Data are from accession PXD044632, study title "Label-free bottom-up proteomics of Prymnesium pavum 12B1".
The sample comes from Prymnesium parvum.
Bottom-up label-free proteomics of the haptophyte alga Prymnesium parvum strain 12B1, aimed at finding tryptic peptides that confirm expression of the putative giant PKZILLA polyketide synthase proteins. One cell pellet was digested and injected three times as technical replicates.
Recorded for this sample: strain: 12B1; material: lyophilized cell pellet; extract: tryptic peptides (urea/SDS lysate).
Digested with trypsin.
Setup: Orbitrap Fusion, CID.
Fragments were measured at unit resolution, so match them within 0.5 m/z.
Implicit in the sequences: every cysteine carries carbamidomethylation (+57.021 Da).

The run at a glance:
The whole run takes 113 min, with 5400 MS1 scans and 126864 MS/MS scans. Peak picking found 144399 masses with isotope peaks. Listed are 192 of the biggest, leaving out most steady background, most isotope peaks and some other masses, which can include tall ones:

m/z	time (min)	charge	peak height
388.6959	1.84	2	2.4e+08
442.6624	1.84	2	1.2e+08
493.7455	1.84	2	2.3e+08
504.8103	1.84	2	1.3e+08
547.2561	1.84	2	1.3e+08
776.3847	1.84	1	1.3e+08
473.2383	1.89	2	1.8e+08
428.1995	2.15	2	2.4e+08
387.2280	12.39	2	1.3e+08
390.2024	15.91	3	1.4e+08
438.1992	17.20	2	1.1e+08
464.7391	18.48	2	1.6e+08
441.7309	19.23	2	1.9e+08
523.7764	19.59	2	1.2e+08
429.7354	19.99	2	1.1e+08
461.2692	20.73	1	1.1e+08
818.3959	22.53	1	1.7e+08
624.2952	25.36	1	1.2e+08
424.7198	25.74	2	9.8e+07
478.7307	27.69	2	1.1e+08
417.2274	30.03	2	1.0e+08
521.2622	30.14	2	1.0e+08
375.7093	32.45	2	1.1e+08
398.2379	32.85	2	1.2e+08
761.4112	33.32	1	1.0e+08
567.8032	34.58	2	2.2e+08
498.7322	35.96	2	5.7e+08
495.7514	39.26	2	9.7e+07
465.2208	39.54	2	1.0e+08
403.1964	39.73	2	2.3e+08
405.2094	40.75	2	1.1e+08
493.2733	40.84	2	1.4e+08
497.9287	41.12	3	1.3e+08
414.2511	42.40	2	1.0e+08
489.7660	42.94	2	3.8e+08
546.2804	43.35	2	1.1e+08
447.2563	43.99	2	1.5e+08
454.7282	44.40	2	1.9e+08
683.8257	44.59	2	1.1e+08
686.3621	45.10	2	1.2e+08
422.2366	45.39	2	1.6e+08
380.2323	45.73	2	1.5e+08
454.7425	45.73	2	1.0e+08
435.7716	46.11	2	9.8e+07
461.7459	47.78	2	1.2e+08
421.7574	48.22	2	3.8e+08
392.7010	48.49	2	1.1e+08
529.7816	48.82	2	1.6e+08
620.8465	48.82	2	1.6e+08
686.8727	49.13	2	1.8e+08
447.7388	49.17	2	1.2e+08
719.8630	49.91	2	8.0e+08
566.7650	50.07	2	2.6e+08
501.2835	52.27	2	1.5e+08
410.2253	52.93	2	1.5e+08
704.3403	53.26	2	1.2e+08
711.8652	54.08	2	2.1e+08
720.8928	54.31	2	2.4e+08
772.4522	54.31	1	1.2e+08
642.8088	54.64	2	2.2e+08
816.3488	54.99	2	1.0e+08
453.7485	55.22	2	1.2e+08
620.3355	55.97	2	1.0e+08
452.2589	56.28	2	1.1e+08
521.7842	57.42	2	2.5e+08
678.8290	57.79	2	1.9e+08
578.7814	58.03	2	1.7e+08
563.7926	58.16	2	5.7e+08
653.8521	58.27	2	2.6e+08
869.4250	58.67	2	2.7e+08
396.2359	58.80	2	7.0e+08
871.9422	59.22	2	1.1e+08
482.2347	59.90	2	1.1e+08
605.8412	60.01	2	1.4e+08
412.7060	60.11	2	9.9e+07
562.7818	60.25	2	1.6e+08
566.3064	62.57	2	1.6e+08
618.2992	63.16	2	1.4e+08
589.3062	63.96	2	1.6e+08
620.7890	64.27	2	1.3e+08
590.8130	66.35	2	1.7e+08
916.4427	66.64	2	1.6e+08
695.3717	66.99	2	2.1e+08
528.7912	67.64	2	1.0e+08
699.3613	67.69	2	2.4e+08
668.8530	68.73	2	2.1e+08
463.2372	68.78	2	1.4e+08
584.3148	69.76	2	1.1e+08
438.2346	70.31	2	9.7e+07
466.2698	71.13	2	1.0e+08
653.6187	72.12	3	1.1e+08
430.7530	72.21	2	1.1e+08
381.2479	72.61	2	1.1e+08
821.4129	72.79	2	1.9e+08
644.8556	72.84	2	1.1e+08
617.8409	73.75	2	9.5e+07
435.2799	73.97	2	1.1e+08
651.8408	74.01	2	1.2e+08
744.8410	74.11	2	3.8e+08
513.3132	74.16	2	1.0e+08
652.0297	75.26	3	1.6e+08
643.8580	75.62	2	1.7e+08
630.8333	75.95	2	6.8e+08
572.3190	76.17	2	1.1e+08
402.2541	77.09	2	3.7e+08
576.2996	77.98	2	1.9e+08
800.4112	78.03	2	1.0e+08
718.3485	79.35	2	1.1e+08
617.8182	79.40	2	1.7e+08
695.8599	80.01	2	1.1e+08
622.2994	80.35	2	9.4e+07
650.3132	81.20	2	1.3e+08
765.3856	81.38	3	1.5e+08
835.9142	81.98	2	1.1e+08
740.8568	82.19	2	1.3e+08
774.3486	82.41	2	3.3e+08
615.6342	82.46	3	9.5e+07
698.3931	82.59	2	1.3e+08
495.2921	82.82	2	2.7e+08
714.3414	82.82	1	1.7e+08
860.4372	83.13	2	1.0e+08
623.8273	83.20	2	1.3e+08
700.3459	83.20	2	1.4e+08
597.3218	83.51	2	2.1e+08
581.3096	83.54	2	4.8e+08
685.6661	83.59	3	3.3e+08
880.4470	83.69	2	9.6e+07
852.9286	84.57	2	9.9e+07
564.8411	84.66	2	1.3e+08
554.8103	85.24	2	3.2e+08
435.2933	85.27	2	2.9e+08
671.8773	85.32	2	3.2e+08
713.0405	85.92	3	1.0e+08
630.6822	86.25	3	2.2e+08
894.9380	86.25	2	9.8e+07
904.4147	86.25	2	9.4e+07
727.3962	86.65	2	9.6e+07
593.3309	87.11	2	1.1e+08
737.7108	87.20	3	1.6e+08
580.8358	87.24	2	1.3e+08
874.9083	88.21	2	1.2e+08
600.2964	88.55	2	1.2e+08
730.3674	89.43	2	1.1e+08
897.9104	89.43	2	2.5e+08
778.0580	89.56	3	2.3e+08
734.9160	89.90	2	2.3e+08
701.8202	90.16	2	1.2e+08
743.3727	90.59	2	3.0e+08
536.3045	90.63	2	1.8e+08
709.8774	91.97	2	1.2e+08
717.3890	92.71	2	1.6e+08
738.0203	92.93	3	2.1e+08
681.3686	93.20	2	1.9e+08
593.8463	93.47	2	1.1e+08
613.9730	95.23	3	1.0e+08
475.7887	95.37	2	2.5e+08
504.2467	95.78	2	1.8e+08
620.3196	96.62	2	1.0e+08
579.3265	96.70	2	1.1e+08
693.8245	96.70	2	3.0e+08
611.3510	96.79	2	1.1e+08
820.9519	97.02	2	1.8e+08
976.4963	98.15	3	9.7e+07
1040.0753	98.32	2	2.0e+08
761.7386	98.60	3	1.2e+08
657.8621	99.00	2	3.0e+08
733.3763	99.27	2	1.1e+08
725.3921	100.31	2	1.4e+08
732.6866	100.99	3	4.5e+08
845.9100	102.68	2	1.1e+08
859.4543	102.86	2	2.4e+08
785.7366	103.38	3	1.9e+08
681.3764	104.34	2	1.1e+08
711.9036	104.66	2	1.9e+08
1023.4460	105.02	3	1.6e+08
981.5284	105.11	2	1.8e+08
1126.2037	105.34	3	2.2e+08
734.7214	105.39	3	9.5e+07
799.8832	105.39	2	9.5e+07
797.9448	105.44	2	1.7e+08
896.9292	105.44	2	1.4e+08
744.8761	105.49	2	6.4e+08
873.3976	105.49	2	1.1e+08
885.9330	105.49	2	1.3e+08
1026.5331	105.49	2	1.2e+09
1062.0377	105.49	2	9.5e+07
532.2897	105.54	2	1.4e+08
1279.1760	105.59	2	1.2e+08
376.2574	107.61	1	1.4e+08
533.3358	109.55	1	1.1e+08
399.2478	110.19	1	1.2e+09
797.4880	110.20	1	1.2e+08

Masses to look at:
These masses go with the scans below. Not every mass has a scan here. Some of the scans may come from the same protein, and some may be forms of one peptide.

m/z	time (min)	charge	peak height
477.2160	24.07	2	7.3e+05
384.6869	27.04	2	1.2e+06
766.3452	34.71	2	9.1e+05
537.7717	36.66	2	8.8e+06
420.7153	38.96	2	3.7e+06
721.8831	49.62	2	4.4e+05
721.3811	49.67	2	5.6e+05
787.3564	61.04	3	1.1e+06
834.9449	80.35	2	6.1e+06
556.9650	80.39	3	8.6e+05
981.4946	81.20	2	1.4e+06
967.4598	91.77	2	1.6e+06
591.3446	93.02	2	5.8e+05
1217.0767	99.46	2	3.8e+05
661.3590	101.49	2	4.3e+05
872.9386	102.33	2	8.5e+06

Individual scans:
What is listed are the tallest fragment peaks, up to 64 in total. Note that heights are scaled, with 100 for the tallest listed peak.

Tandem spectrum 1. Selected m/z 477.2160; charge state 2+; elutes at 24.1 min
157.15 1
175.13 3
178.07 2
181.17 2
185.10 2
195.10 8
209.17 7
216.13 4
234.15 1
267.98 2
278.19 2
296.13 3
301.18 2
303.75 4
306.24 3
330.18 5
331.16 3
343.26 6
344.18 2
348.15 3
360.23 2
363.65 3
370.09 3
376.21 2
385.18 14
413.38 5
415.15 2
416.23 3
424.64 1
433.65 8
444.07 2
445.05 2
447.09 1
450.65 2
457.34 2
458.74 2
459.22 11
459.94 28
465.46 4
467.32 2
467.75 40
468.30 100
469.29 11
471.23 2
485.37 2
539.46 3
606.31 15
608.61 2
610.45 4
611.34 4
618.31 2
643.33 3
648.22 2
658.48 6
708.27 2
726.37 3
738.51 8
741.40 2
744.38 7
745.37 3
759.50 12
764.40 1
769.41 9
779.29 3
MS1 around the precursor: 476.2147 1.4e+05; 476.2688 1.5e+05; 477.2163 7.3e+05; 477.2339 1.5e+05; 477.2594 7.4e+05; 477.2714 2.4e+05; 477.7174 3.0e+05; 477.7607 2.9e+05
Top hit: SPYHYMR
Match probability: 99%
Protein: Protochlorophyllide reductase (AB1Y20_013584, A0AB34IG08)
Interpreted peaks: y1 175.13, b2 185.10, y2 306.24, b3-H2O 330.18, b3 348.15, y5++ 385.18, precursor-H2O++ 468.30, y4 606.31, y5 769.41, b6 779.29

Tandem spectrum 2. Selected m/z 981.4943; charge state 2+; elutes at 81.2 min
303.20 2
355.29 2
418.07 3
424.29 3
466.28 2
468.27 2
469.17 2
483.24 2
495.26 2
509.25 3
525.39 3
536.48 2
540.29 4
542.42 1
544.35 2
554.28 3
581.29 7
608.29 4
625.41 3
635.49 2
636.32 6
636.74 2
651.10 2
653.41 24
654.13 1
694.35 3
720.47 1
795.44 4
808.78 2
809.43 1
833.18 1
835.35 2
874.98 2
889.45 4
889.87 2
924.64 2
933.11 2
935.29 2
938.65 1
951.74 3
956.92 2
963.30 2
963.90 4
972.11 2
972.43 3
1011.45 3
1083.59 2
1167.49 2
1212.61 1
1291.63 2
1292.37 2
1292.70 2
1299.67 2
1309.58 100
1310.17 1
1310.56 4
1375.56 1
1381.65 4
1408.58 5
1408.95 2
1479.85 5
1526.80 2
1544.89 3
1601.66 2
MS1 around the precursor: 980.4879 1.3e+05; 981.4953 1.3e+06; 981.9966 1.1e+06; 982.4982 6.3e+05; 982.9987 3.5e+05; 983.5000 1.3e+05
Top hit: IALGQAVPNSSETLYDQR
Match probability: 99%
Protein: SKI-interacting protein SKIP SNW domain-containing protein (AB1Y20_017145, A0AB34IAN8)
Interpreted peaks: y2 303.20, y3 418.07, b6 554.28, y4 581.29, a7 625.41, b7-NH3 636.32, b7 653.41, y5 694.35, y6 795.44, y16++ 889.45, b10 951.74, precursor-H2O++ 972.43, y8 1011.45, y11-NH3 1292.70, y11 1309.58, b14 1381.65, y12 1408.58, y13 1479.85, b15 1544.89

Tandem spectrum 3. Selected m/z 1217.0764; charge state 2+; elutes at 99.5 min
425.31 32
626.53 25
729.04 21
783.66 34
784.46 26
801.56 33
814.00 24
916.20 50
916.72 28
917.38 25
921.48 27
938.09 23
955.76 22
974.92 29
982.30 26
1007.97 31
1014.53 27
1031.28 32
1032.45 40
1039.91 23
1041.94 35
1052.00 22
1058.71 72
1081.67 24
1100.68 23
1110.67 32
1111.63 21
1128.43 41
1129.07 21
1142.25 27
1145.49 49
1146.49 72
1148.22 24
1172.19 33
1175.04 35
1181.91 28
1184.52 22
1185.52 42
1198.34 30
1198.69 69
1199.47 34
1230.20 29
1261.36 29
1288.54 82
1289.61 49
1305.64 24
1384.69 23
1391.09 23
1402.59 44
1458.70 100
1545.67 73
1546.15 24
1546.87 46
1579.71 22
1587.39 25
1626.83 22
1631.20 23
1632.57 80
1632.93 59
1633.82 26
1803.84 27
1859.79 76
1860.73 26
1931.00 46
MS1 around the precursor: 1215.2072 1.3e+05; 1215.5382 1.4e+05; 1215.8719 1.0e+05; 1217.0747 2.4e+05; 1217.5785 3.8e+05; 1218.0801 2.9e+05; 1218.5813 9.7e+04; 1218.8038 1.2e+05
Top hit: LFNQAGGLSSGLAADDTYNIYDK
Match probability: 99%
Protein: SKI-interacting protein SKIP SNW domain-containing protein (AB1Y20_017145, A0AB34IAN8)
Interpreted peaks: y3 425.31, b8 801.56, y7 916.20, y18-H2O++ 921.48, b11-H2O or y8-NH3 1014.53, y8 1031.28, b11 1032.45, b12 1145.49, y9 1146.49, b13-H2O 1198.69, y11 1288.54, y11 13C 1289.61, b15-H2O or y12-NH3 1384.69, b15 1402.59, y13 1458.70, y14 1545.67, y15 1632.57, y18 1859.79, y18 13C 1860.73, y19 1931.00

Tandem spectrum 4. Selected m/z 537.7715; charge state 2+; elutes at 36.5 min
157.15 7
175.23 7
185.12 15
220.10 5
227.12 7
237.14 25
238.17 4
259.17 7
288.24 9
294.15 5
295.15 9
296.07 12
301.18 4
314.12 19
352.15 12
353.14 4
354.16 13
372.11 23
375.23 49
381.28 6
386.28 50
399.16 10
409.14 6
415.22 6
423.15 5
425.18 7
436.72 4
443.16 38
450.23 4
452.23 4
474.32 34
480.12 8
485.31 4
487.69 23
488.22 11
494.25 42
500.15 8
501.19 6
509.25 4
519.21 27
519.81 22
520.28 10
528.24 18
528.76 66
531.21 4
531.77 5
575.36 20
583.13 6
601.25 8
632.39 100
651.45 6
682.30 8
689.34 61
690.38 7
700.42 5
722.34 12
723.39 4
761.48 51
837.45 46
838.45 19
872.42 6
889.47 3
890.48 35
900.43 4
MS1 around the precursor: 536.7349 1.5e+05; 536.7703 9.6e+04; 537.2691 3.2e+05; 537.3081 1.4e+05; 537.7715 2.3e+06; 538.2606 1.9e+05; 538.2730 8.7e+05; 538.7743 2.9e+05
Top hit: SPEEGTVSIR
Match probability: 99%
Protein: Protochlorophyllide reductase (AB1Y20_013584, A0AB34IG08)
Interpreted peaks: y1 175.23, b2 185.12, y2 288.24, b3-H2O 296.07, b3 314.12, y3 375.23, y7++ 381.28, a4 415.22, b4-H2O 425.18, b4 443.16, y4 474.32, y9++ 494.25, b5 500.15, precursor-H2O++ 528.76, y5 575.36, b6 601.25, y6 632.39, b7-H2O 682.30, b7 700.42, y7 761.48, y8 890.48, b9 900.43

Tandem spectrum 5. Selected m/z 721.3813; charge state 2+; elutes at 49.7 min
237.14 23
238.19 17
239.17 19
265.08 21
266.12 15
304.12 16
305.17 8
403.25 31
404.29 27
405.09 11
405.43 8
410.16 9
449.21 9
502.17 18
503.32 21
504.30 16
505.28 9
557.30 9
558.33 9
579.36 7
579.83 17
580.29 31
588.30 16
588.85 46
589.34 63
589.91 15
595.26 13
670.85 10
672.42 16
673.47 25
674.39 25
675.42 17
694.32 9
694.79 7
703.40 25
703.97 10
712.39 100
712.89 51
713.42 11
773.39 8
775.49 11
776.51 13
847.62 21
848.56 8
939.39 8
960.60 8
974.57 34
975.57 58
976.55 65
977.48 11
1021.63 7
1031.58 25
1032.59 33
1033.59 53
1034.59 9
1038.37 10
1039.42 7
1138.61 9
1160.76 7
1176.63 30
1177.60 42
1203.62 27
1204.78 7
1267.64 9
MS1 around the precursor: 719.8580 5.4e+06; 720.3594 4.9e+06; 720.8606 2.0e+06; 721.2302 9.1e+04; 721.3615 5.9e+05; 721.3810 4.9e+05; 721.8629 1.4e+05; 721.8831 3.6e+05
Top hit: THNEIATTALSGVK
Match probability: 99%
Protein: Nudix hydrolase domain-containing protein (AB1Y20_009496, A0AB34K4M1)
Interpreted peaks: b2 239.17, y5 503.32, y6-NH3 557.30, b5 595.26, y13++ 670.85, precursor-H2O++ 712.39, y8 776.51, y9 847.62, y9 13C 848.56, b9 939.39, y10 960.60, y12 1203.62, y12 13C 1204.78

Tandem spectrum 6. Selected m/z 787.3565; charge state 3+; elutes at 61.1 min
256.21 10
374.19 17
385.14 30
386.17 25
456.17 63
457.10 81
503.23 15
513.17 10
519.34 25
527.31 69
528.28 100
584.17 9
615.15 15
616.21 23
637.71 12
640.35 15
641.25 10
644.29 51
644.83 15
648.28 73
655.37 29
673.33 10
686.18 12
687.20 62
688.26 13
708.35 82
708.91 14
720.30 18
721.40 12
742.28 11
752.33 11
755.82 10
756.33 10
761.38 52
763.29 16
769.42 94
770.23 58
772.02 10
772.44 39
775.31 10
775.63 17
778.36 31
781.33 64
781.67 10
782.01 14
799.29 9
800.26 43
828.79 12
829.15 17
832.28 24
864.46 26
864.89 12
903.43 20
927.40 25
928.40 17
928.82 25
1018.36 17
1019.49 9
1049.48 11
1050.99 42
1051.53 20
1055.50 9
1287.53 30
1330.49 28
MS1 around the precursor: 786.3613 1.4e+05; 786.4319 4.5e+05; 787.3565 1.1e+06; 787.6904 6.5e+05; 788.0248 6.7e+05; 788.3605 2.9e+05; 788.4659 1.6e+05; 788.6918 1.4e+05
Top hit: QMDEEALQKPGDDAAIENTER
Match probability: 99%
Protein: SKI-interacting protein SKIP SNW domain-containing protein (AB1Y20_017145, A0AB34IAN8)
Interpreted peaks: y4 519.34, b5-H2O 615.15, b5-NH3 616.21, y12++ 644.29, y5 648.28, b6-H2O 686.18, b6-NH3 687.20, b6-NH3 13C 688.26, y13++ 708.35, b13-H2O++ 720.30, b14-H2O++ 755.82, y6 761.38, y14++ 772.44, precursor-H2O+++ 781.33, b7-H2O 799.29, b15++ 800.26, y15++ 829.15, y7 832.28, y16++ 864.46, y8 903.43, b8-H2O 927.40, b8-H2O 13C 928.40, y17++ 928.82, y9 1018.36, y9 13C 1019.49, y19++ 1050.99, b9-H2O 1055.50, y12 1287.53

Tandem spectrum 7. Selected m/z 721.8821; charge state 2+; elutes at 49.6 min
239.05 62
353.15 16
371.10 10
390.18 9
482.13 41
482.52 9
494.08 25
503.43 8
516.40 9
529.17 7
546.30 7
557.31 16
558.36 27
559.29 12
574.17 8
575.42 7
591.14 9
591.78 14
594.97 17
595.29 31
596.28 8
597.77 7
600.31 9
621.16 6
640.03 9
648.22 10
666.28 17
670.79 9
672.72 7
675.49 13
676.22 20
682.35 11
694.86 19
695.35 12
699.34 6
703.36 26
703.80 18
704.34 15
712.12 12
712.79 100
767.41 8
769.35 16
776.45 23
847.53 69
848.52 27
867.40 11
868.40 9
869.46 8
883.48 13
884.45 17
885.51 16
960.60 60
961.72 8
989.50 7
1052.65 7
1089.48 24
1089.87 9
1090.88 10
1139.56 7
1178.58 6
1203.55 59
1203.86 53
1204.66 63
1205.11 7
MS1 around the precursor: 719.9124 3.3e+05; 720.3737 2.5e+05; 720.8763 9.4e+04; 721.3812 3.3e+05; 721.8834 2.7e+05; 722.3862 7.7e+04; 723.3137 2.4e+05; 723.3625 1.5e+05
Top hit: THNEIATTALSGVK as its M+1 isotope
Match probability: 99%
Protein: Nudix hydrolase domain-containing protein (AB1Y20_009496, A0AB34K4M1)
Interpreted peaks: b2 239.05, b3 353.15, y4 390.18, b4 482.13, y5 503.43, y6-NH3 557.31, b5 595.29, b5 13C 596.28, b6 666.28, y13++ 670.79, y7 675.49, precursor-H2O++ 712.79, b7 767.41, y8 776.45, y9 847.53, y9 13C 848.52, y10 960.60, y10 13C 961.72, b10 1052.65, y11 1089.48, b11 1139.56, b12-H2O 1178.58, y12 1203.55

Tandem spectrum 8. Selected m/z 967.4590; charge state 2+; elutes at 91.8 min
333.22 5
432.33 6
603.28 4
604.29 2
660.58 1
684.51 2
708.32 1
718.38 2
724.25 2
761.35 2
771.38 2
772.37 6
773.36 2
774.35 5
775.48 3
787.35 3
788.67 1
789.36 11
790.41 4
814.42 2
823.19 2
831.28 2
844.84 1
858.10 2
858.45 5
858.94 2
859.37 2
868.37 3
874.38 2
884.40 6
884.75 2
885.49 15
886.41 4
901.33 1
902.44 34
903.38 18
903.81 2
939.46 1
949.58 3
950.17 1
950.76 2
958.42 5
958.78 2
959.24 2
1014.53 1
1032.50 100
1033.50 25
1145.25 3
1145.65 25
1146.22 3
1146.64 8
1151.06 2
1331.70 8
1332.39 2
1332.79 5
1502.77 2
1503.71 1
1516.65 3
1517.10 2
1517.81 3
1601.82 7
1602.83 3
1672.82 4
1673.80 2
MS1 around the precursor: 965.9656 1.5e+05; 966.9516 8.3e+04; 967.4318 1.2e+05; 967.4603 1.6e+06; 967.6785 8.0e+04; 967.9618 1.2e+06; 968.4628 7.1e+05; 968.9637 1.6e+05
Top hit: AFAQGQWLPCDEVVASR
Match probability: 99%
Protein: Nudix hydrolase domain-containing protein (AB1Y20_009496, A0AB34K4M1)
Interpreted peaks: y3 333.22, y4 432.33, b6 603.28, b6 13C 604.29, b7-H2O 771.38, b7-NH3 772.37, b7-NH3 13C 773.36, b7 789.36, b7 13C 790.41, y15++ 858.45, b8-H2O 884.40, b8-NH3 885.49, b8-NH3 13C 886.41, b8 902.44, b8 13C 903.38, precursor-H2O++ 958.42, y9-H2O 1014.53, y9 1032.50, y9 13C 1033.50, y10 1145.65, y11 1331.70, b13 1502.77, b13 13C 1503.71, y13 1516.65, b14 1601.82, b14 13C 1602.83, b15 1672.82, b15 13C 1673.80

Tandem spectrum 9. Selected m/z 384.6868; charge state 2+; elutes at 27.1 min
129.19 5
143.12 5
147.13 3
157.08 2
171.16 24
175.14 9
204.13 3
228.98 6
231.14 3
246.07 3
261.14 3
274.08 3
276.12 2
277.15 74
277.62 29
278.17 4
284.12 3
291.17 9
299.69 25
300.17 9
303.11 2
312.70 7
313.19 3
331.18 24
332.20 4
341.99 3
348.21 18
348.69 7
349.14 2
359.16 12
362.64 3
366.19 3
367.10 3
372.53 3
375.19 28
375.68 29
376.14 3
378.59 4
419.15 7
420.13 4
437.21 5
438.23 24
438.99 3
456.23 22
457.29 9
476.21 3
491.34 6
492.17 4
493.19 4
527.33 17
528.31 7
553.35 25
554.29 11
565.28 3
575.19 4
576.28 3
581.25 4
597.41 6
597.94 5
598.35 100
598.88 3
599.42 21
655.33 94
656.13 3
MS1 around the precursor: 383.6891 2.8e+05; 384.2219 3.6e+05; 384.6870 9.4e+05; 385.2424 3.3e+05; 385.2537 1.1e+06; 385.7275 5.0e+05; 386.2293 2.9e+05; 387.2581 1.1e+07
Top hit: IGCFSGK
Match probability: 99%
Protein: Nudix hydrolase domain-containing protein (AB1Y20_009496, A0AB34K4M1)
Interpreted peaks: a2 143.12, y1 147.13, b2 171.16, y2 204.13, y3 291.17, y5++ 299.69, a3 303.11, b3-H2O 313.19, b3 331.18, precursor-H2O++ 375.68, y4 438.23, b5 565.28, y5-NH3 581.25, y5 598.35, y6 655.33

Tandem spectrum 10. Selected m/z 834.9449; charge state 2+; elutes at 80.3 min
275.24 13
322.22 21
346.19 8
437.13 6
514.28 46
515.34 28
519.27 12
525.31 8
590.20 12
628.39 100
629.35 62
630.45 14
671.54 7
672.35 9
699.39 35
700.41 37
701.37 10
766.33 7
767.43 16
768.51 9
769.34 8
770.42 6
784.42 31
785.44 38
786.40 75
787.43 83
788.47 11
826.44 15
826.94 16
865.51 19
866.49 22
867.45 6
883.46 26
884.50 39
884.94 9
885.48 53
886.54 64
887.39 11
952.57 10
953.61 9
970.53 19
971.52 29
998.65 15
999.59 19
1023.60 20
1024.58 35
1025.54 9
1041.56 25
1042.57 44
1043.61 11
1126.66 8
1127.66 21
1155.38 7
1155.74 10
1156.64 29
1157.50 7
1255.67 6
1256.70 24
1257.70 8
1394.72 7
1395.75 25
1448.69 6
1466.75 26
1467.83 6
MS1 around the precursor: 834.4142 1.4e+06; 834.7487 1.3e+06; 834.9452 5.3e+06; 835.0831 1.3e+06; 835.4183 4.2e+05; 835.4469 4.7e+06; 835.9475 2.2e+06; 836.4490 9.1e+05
Top hit: GTAAIEQIVSANPAAAGK
Match probability: 99%
Protein: Protochlorophyllide reductase (AB1Y20_013584, A0AB34IG08)
Interpreted peaks: y3 275.24, y4 346.19, y6 514.28, b6-H2O 525.31, y7 628.39, y8 699.39, b8-H2O 766.33, b8-NH3 767.43, b8-NH3 13C 768.51, b8 784.42, y9 786.40, b9-H2O 865.51, b9-NH3 866.49, b9 883.46, y10 885.48, b10-H2O 952.57, b10 970.53, y11 998.65, b11-H2O 1023.60, b11 1041.56, y12 1126.66, a12 1127.66, b12 1155.74, y13 1255.67, b15 1394.72, b16-NH3 1448.69

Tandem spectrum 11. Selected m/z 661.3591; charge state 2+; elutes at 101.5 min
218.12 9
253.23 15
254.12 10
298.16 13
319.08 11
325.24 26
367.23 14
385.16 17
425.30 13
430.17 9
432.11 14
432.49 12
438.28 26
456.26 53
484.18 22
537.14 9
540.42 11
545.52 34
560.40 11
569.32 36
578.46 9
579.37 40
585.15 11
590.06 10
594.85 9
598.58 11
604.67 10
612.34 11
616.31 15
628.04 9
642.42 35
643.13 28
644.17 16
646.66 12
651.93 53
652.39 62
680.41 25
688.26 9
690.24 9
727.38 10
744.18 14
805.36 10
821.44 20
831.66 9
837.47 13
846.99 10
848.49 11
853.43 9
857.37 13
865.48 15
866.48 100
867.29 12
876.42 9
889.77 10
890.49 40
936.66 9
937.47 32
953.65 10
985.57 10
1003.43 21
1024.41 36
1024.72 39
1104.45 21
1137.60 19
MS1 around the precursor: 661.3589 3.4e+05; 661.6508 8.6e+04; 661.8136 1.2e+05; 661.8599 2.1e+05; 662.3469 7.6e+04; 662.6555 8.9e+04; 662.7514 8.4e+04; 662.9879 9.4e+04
Top hit: ALLSAWTM[Oxidation]LTAK
Match probability: 99%
Protein: Protochlorophyllide reductase (AB1Y20_013584, A0AB34IG08)
Interpreted peaks: y2 218.12, b3 298.16, y3 319.08, b4-H2O 367.23, b4 385.16, y4 432.11, b5-H2O 438.28, b5 456.26, y10++ 569.32, y5 579.37, b6 642.42, precursor-H2O++ 652.39, y6 680.41, y7 866.48, y7 13C 867.29, b8 890.49, y8 937.47, b9-H2O 985.57, b9 1003.43, y9 1024.72, b10 1104.45, y10 1137.60

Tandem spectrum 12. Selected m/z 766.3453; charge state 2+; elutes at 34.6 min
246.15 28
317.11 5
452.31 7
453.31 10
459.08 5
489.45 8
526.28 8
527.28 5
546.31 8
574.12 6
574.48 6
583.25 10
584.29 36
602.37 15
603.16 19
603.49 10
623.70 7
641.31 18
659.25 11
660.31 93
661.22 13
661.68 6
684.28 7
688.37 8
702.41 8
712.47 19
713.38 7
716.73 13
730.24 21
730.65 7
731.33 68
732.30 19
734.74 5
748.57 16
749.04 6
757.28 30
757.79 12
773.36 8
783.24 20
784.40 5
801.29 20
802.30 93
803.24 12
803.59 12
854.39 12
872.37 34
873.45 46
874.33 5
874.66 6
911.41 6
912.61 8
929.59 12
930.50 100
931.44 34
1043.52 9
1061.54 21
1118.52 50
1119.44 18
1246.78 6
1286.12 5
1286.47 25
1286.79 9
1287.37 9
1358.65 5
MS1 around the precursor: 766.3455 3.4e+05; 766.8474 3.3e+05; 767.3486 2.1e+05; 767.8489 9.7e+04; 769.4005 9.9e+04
Top hit: VGEGAGMGAAAGGGGADAR
Match probability: 99%
Protein: SKI-interacting protein SKIP SNW domain-containing protein (AB1Y20_017145, A0AB34IAN8)
Interpreted peaks: y2 246.15, b6-H2O 453.31, y5 489.45, y6 546.31, a7 574.12, b7-H2O 584.29, b7 602.37, y7 603.16, y16++ 623.70, b8-H2O 641.31, b8 659.25, y8 660.31, y8 13C 661.22, y17++ 688.37, a9 702.41, y18++ 716.73, b9 730.24, y9 731.33, y9 13C 732.30, precursor-H2O++ 757.28, a10 773.36, b10-H2O 783.24, b10 801.29, y10 802.30, y10 13C 803.24, b11-H2O 854.39, b11 872.37, y11 873.45, y11 13C 874.33, b12-H2O 911.41, b12 929.59, y12 930.50, y12 13C 931.44, b14 1043.52, y13 1061.54, y14 1118.52, y14 13C 1119.44, b17 1286.47, y17-NH3 1358.65

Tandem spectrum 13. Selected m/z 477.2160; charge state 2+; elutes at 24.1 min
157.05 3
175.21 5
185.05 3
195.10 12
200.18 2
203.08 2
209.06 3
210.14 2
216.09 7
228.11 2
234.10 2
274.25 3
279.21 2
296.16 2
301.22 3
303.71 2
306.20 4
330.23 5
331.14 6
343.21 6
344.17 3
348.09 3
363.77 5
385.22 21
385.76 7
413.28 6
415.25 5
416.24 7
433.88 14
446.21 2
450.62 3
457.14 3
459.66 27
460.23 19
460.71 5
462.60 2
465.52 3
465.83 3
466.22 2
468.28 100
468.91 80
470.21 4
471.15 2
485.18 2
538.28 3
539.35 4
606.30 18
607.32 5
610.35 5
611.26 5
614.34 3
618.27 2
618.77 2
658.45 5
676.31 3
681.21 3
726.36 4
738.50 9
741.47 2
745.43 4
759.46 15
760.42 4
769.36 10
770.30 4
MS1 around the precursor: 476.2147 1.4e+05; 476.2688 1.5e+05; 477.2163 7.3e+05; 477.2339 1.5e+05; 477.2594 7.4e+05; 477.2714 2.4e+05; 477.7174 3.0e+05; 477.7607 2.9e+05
Same precursor as scan 1 and at about the same time. Recurring here: that scan's b2, b3, y1, y2, y4, y5 and y5++.
Top hit: SPYHYMR
Match probability: 99%
Protein: Protochlorophyllide reductase (AB1Y20_013584, A0AB34IG08)
Interpreted peaks: y1 175.21, b2 185.05, y2 306.20, b3-H2O 330.23, b3 348.09, y5++ 385.22, y6++ 433.88, precursor-H2O++ 468.28, b4 485.18, y4 606.30, y4 13C 607.32, y5 769.36, y5 13C 770.30

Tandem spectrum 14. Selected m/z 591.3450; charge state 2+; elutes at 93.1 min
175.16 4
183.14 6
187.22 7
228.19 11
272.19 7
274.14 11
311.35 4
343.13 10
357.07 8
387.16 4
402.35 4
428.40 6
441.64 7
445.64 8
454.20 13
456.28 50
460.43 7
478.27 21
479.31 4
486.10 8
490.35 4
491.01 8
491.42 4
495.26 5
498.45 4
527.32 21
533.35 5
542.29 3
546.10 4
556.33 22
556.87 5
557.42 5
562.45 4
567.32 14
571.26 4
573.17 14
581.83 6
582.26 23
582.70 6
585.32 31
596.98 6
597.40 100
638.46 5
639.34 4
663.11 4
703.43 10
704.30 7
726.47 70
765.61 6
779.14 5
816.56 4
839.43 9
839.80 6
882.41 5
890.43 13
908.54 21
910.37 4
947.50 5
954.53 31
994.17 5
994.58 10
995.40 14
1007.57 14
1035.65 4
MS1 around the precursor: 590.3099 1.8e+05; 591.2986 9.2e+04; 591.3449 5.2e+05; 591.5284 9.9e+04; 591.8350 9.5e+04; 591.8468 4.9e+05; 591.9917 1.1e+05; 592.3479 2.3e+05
Top hit: GAVDLEPLLVR
Match probability: 99%
Protein: Uncharacterized protein (AB1Y20_001433, A0AB34KB21)
Interpreted peaks: y1 175.16, b3 228.19, y2 274.14, b4 343.13, y3 387.16, b5 456.28, y8++ 478.27, y9++ 527.32, b6-H2O 567.32, precursor-H2O++ 582.26, b6 585.32, y5 597.40, y6 726.47, y7 839.43, b9-H2O 890.43, b9 908.54, y8 954.53, b10 1007.57, y9-H2O 1035.65

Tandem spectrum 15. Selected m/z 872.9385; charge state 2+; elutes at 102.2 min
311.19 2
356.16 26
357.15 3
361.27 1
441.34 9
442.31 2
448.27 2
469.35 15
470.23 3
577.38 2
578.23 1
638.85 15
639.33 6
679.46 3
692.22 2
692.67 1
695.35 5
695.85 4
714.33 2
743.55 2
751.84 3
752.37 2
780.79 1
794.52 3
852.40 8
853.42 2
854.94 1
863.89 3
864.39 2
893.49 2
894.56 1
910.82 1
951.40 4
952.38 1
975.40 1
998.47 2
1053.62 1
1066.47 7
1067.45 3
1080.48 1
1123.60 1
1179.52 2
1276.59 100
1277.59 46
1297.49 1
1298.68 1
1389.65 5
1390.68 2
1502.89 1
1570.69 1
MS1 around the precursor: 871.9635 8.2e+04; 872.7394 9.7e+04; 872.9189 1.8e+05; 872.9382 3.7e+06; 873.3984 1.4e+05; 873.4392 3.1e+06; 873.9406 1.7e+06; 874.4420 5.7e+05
Top hit: IELLPLDVCDESSVR
Match probability: 99%
Protein: Protochlorophyllide reductase (AB1Y20_013584, A0AB34IG08)
Interpreted peaks: b3 356.16, b3 13C 357.15, y3 361.27, a4 441.34, y4 448.27, b4 469.35, b4 13C 470.23, y5 577.38, y5 13C 578.23, y11++ 638.85, b6 679.46, y12++ 695.35, y13++ 751.84, b7 794.52, y7 852.40, y7 13C 853.42, precursor-H2O++ 863.89, b8 893.49, b8 13C 894.56, y8 951.40, y8 13C 952.38, b9 1053.62, y9 1066.47, y9 13C 1067.45, y11 1276.59, y11 13C 1277.59, y12 1389.65, y12 13C 1390.68

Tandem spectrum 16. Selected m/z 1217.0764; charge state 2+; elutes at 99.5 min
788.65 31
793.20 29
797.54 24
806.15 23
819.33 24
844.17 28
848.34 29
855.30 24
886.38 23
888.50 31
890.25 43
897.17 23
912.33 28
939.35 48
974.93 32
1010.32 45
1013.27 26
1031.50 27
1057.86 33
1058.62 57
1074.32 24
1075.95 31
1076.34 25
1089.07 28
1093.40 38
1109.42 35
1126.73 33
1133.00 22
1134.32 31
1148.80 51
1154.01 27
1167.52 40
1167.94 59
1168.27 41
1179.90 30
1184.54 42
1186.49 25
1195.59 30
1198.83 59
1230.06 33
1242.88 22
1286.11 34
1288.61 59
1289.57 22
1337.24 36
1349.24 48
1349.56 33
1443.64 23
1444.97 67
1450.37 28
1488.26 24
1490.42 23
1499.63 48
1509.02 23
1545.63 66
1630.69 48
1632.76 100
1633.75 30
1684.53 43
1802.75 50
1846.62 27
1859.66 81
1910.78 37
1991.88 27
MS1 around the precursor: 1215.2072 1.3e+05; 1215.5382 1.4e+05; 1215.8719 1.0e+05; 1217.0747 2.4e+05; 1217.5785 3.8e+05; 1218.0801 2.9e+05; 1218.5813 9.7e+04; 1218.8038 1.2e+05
The same precursor as scan 3 and at about the same time. Shared peaks include scan 3's y8, y11, y14, y15 and y18.
Top hit: LFNQAGGLSSGLAADDTYNIYDK
Match probability: 90%
Protein: SKI-interacting protein SKIP SNW domain-containing protein (AB1Y20_017145, A0AB34IAN8)
Interpreted peaks: b9 888.50, y8-H2O 1013.27, y8 1031.50, y11 1288.61, y11 13C 1289.57, b16-H2O 1499.63, y14 1545.63, y15 1632.76, y15 13C 1633.75, y17 1802.75, y18 1859.66, b20-NH3 1991.88

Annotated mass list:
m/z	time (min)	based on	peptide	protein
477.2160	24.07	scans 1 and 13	SPYHYMR	Protochlorophyllide reductase (A0AB34IG08)
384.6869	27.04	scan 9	IGCFSGK	Nudix hydrolase domain-containing protein (A0AB34K4M1)
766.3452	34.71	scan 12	VGEGAGMGAAAGGGGADAR	SKI-interacting protein SKIP SNW domain-containing protein (A0AB34IAN8)
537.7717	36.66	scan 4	SPEEGTVSIR	Protochlorophyllide reductase (A0AB34IG08)
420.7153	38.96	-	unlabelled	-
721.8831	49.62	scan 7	THNEIATTALSGVK as its M+1 isotope	Nudix hydrolase domain-containing protein (A0AB34K4M1)
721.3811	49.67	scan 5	THNEIATTALSGVK	Nudix hydrolase domain-containing protein (A0AB34K4M1)
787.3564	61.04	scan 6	QMDEEALQKPGDDAAIENTER	SKI-interacting protein SKIP SNW domain-containing protein (A0AB34IAN8)
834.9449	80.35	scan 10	GTAAIEQIVSANPAAAGK	Protochlorophyllide reductase (A0AB34IG08)
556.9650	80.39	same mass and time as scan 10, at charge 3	GTAAIEQIVSANPAAAGK	Protochlorophyllide reductase (A0AB34IG08)
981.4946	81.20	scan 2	IALGQAVPNSSETLYDQR	SKI-interacting protein SKIP SNW domain-containing protein (A0AB34IAN8)
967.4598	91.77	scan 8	AFAQGQWLPCDEVVASR	Nudix hydrolase domain-containing protein (A0AB34K4M1)
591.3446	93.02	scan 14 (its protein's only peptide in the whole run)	GAVDLEPLLVR	Uncharacterized protein (A0AB34KB21) (rests on one peptide)
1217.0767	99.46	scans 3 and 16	LFNQAGGLSSGLAADDTYNIYDK	SKI-interacting protein SKIP SNW domain-containing protein (A0AB34IAN8)
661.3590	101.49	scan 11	ALLSAWTM[Oxidation]LTAK	Protochlorophyllide reductase (A0AB34IG08)
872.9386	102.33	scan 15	IELLPLDVCDESSVR	Protochlorophyllide reductase (A0AB34IG08)

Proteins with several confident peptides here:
- Scans 1, 4, 10, 11, 13 and 15: 5 peptides of Protochlorophyllide reductase (AB1Y20_013584, A0AB34IG08). These scans cover residues 25-57, 179-190, 218-227 and 248-254 of its 266 residues.
- Scans 2, 3, 6, 12 and 16: 4 peptides of SKI-interacting protein SKIP SNW domain-containing protein (AB1Y20_017145, A0AB34IAN8). These scans cover residues 119-139, 366-406 and 493-511 of its 525 residues.
- Scans 5, 7, 8 and 9: 3 peptides of Nudix hydrolase domain-containing protein (AB1Y20_009496, A0AB34K4M1). These scans cover residues 308-338 and 347-353 of its 357 residues.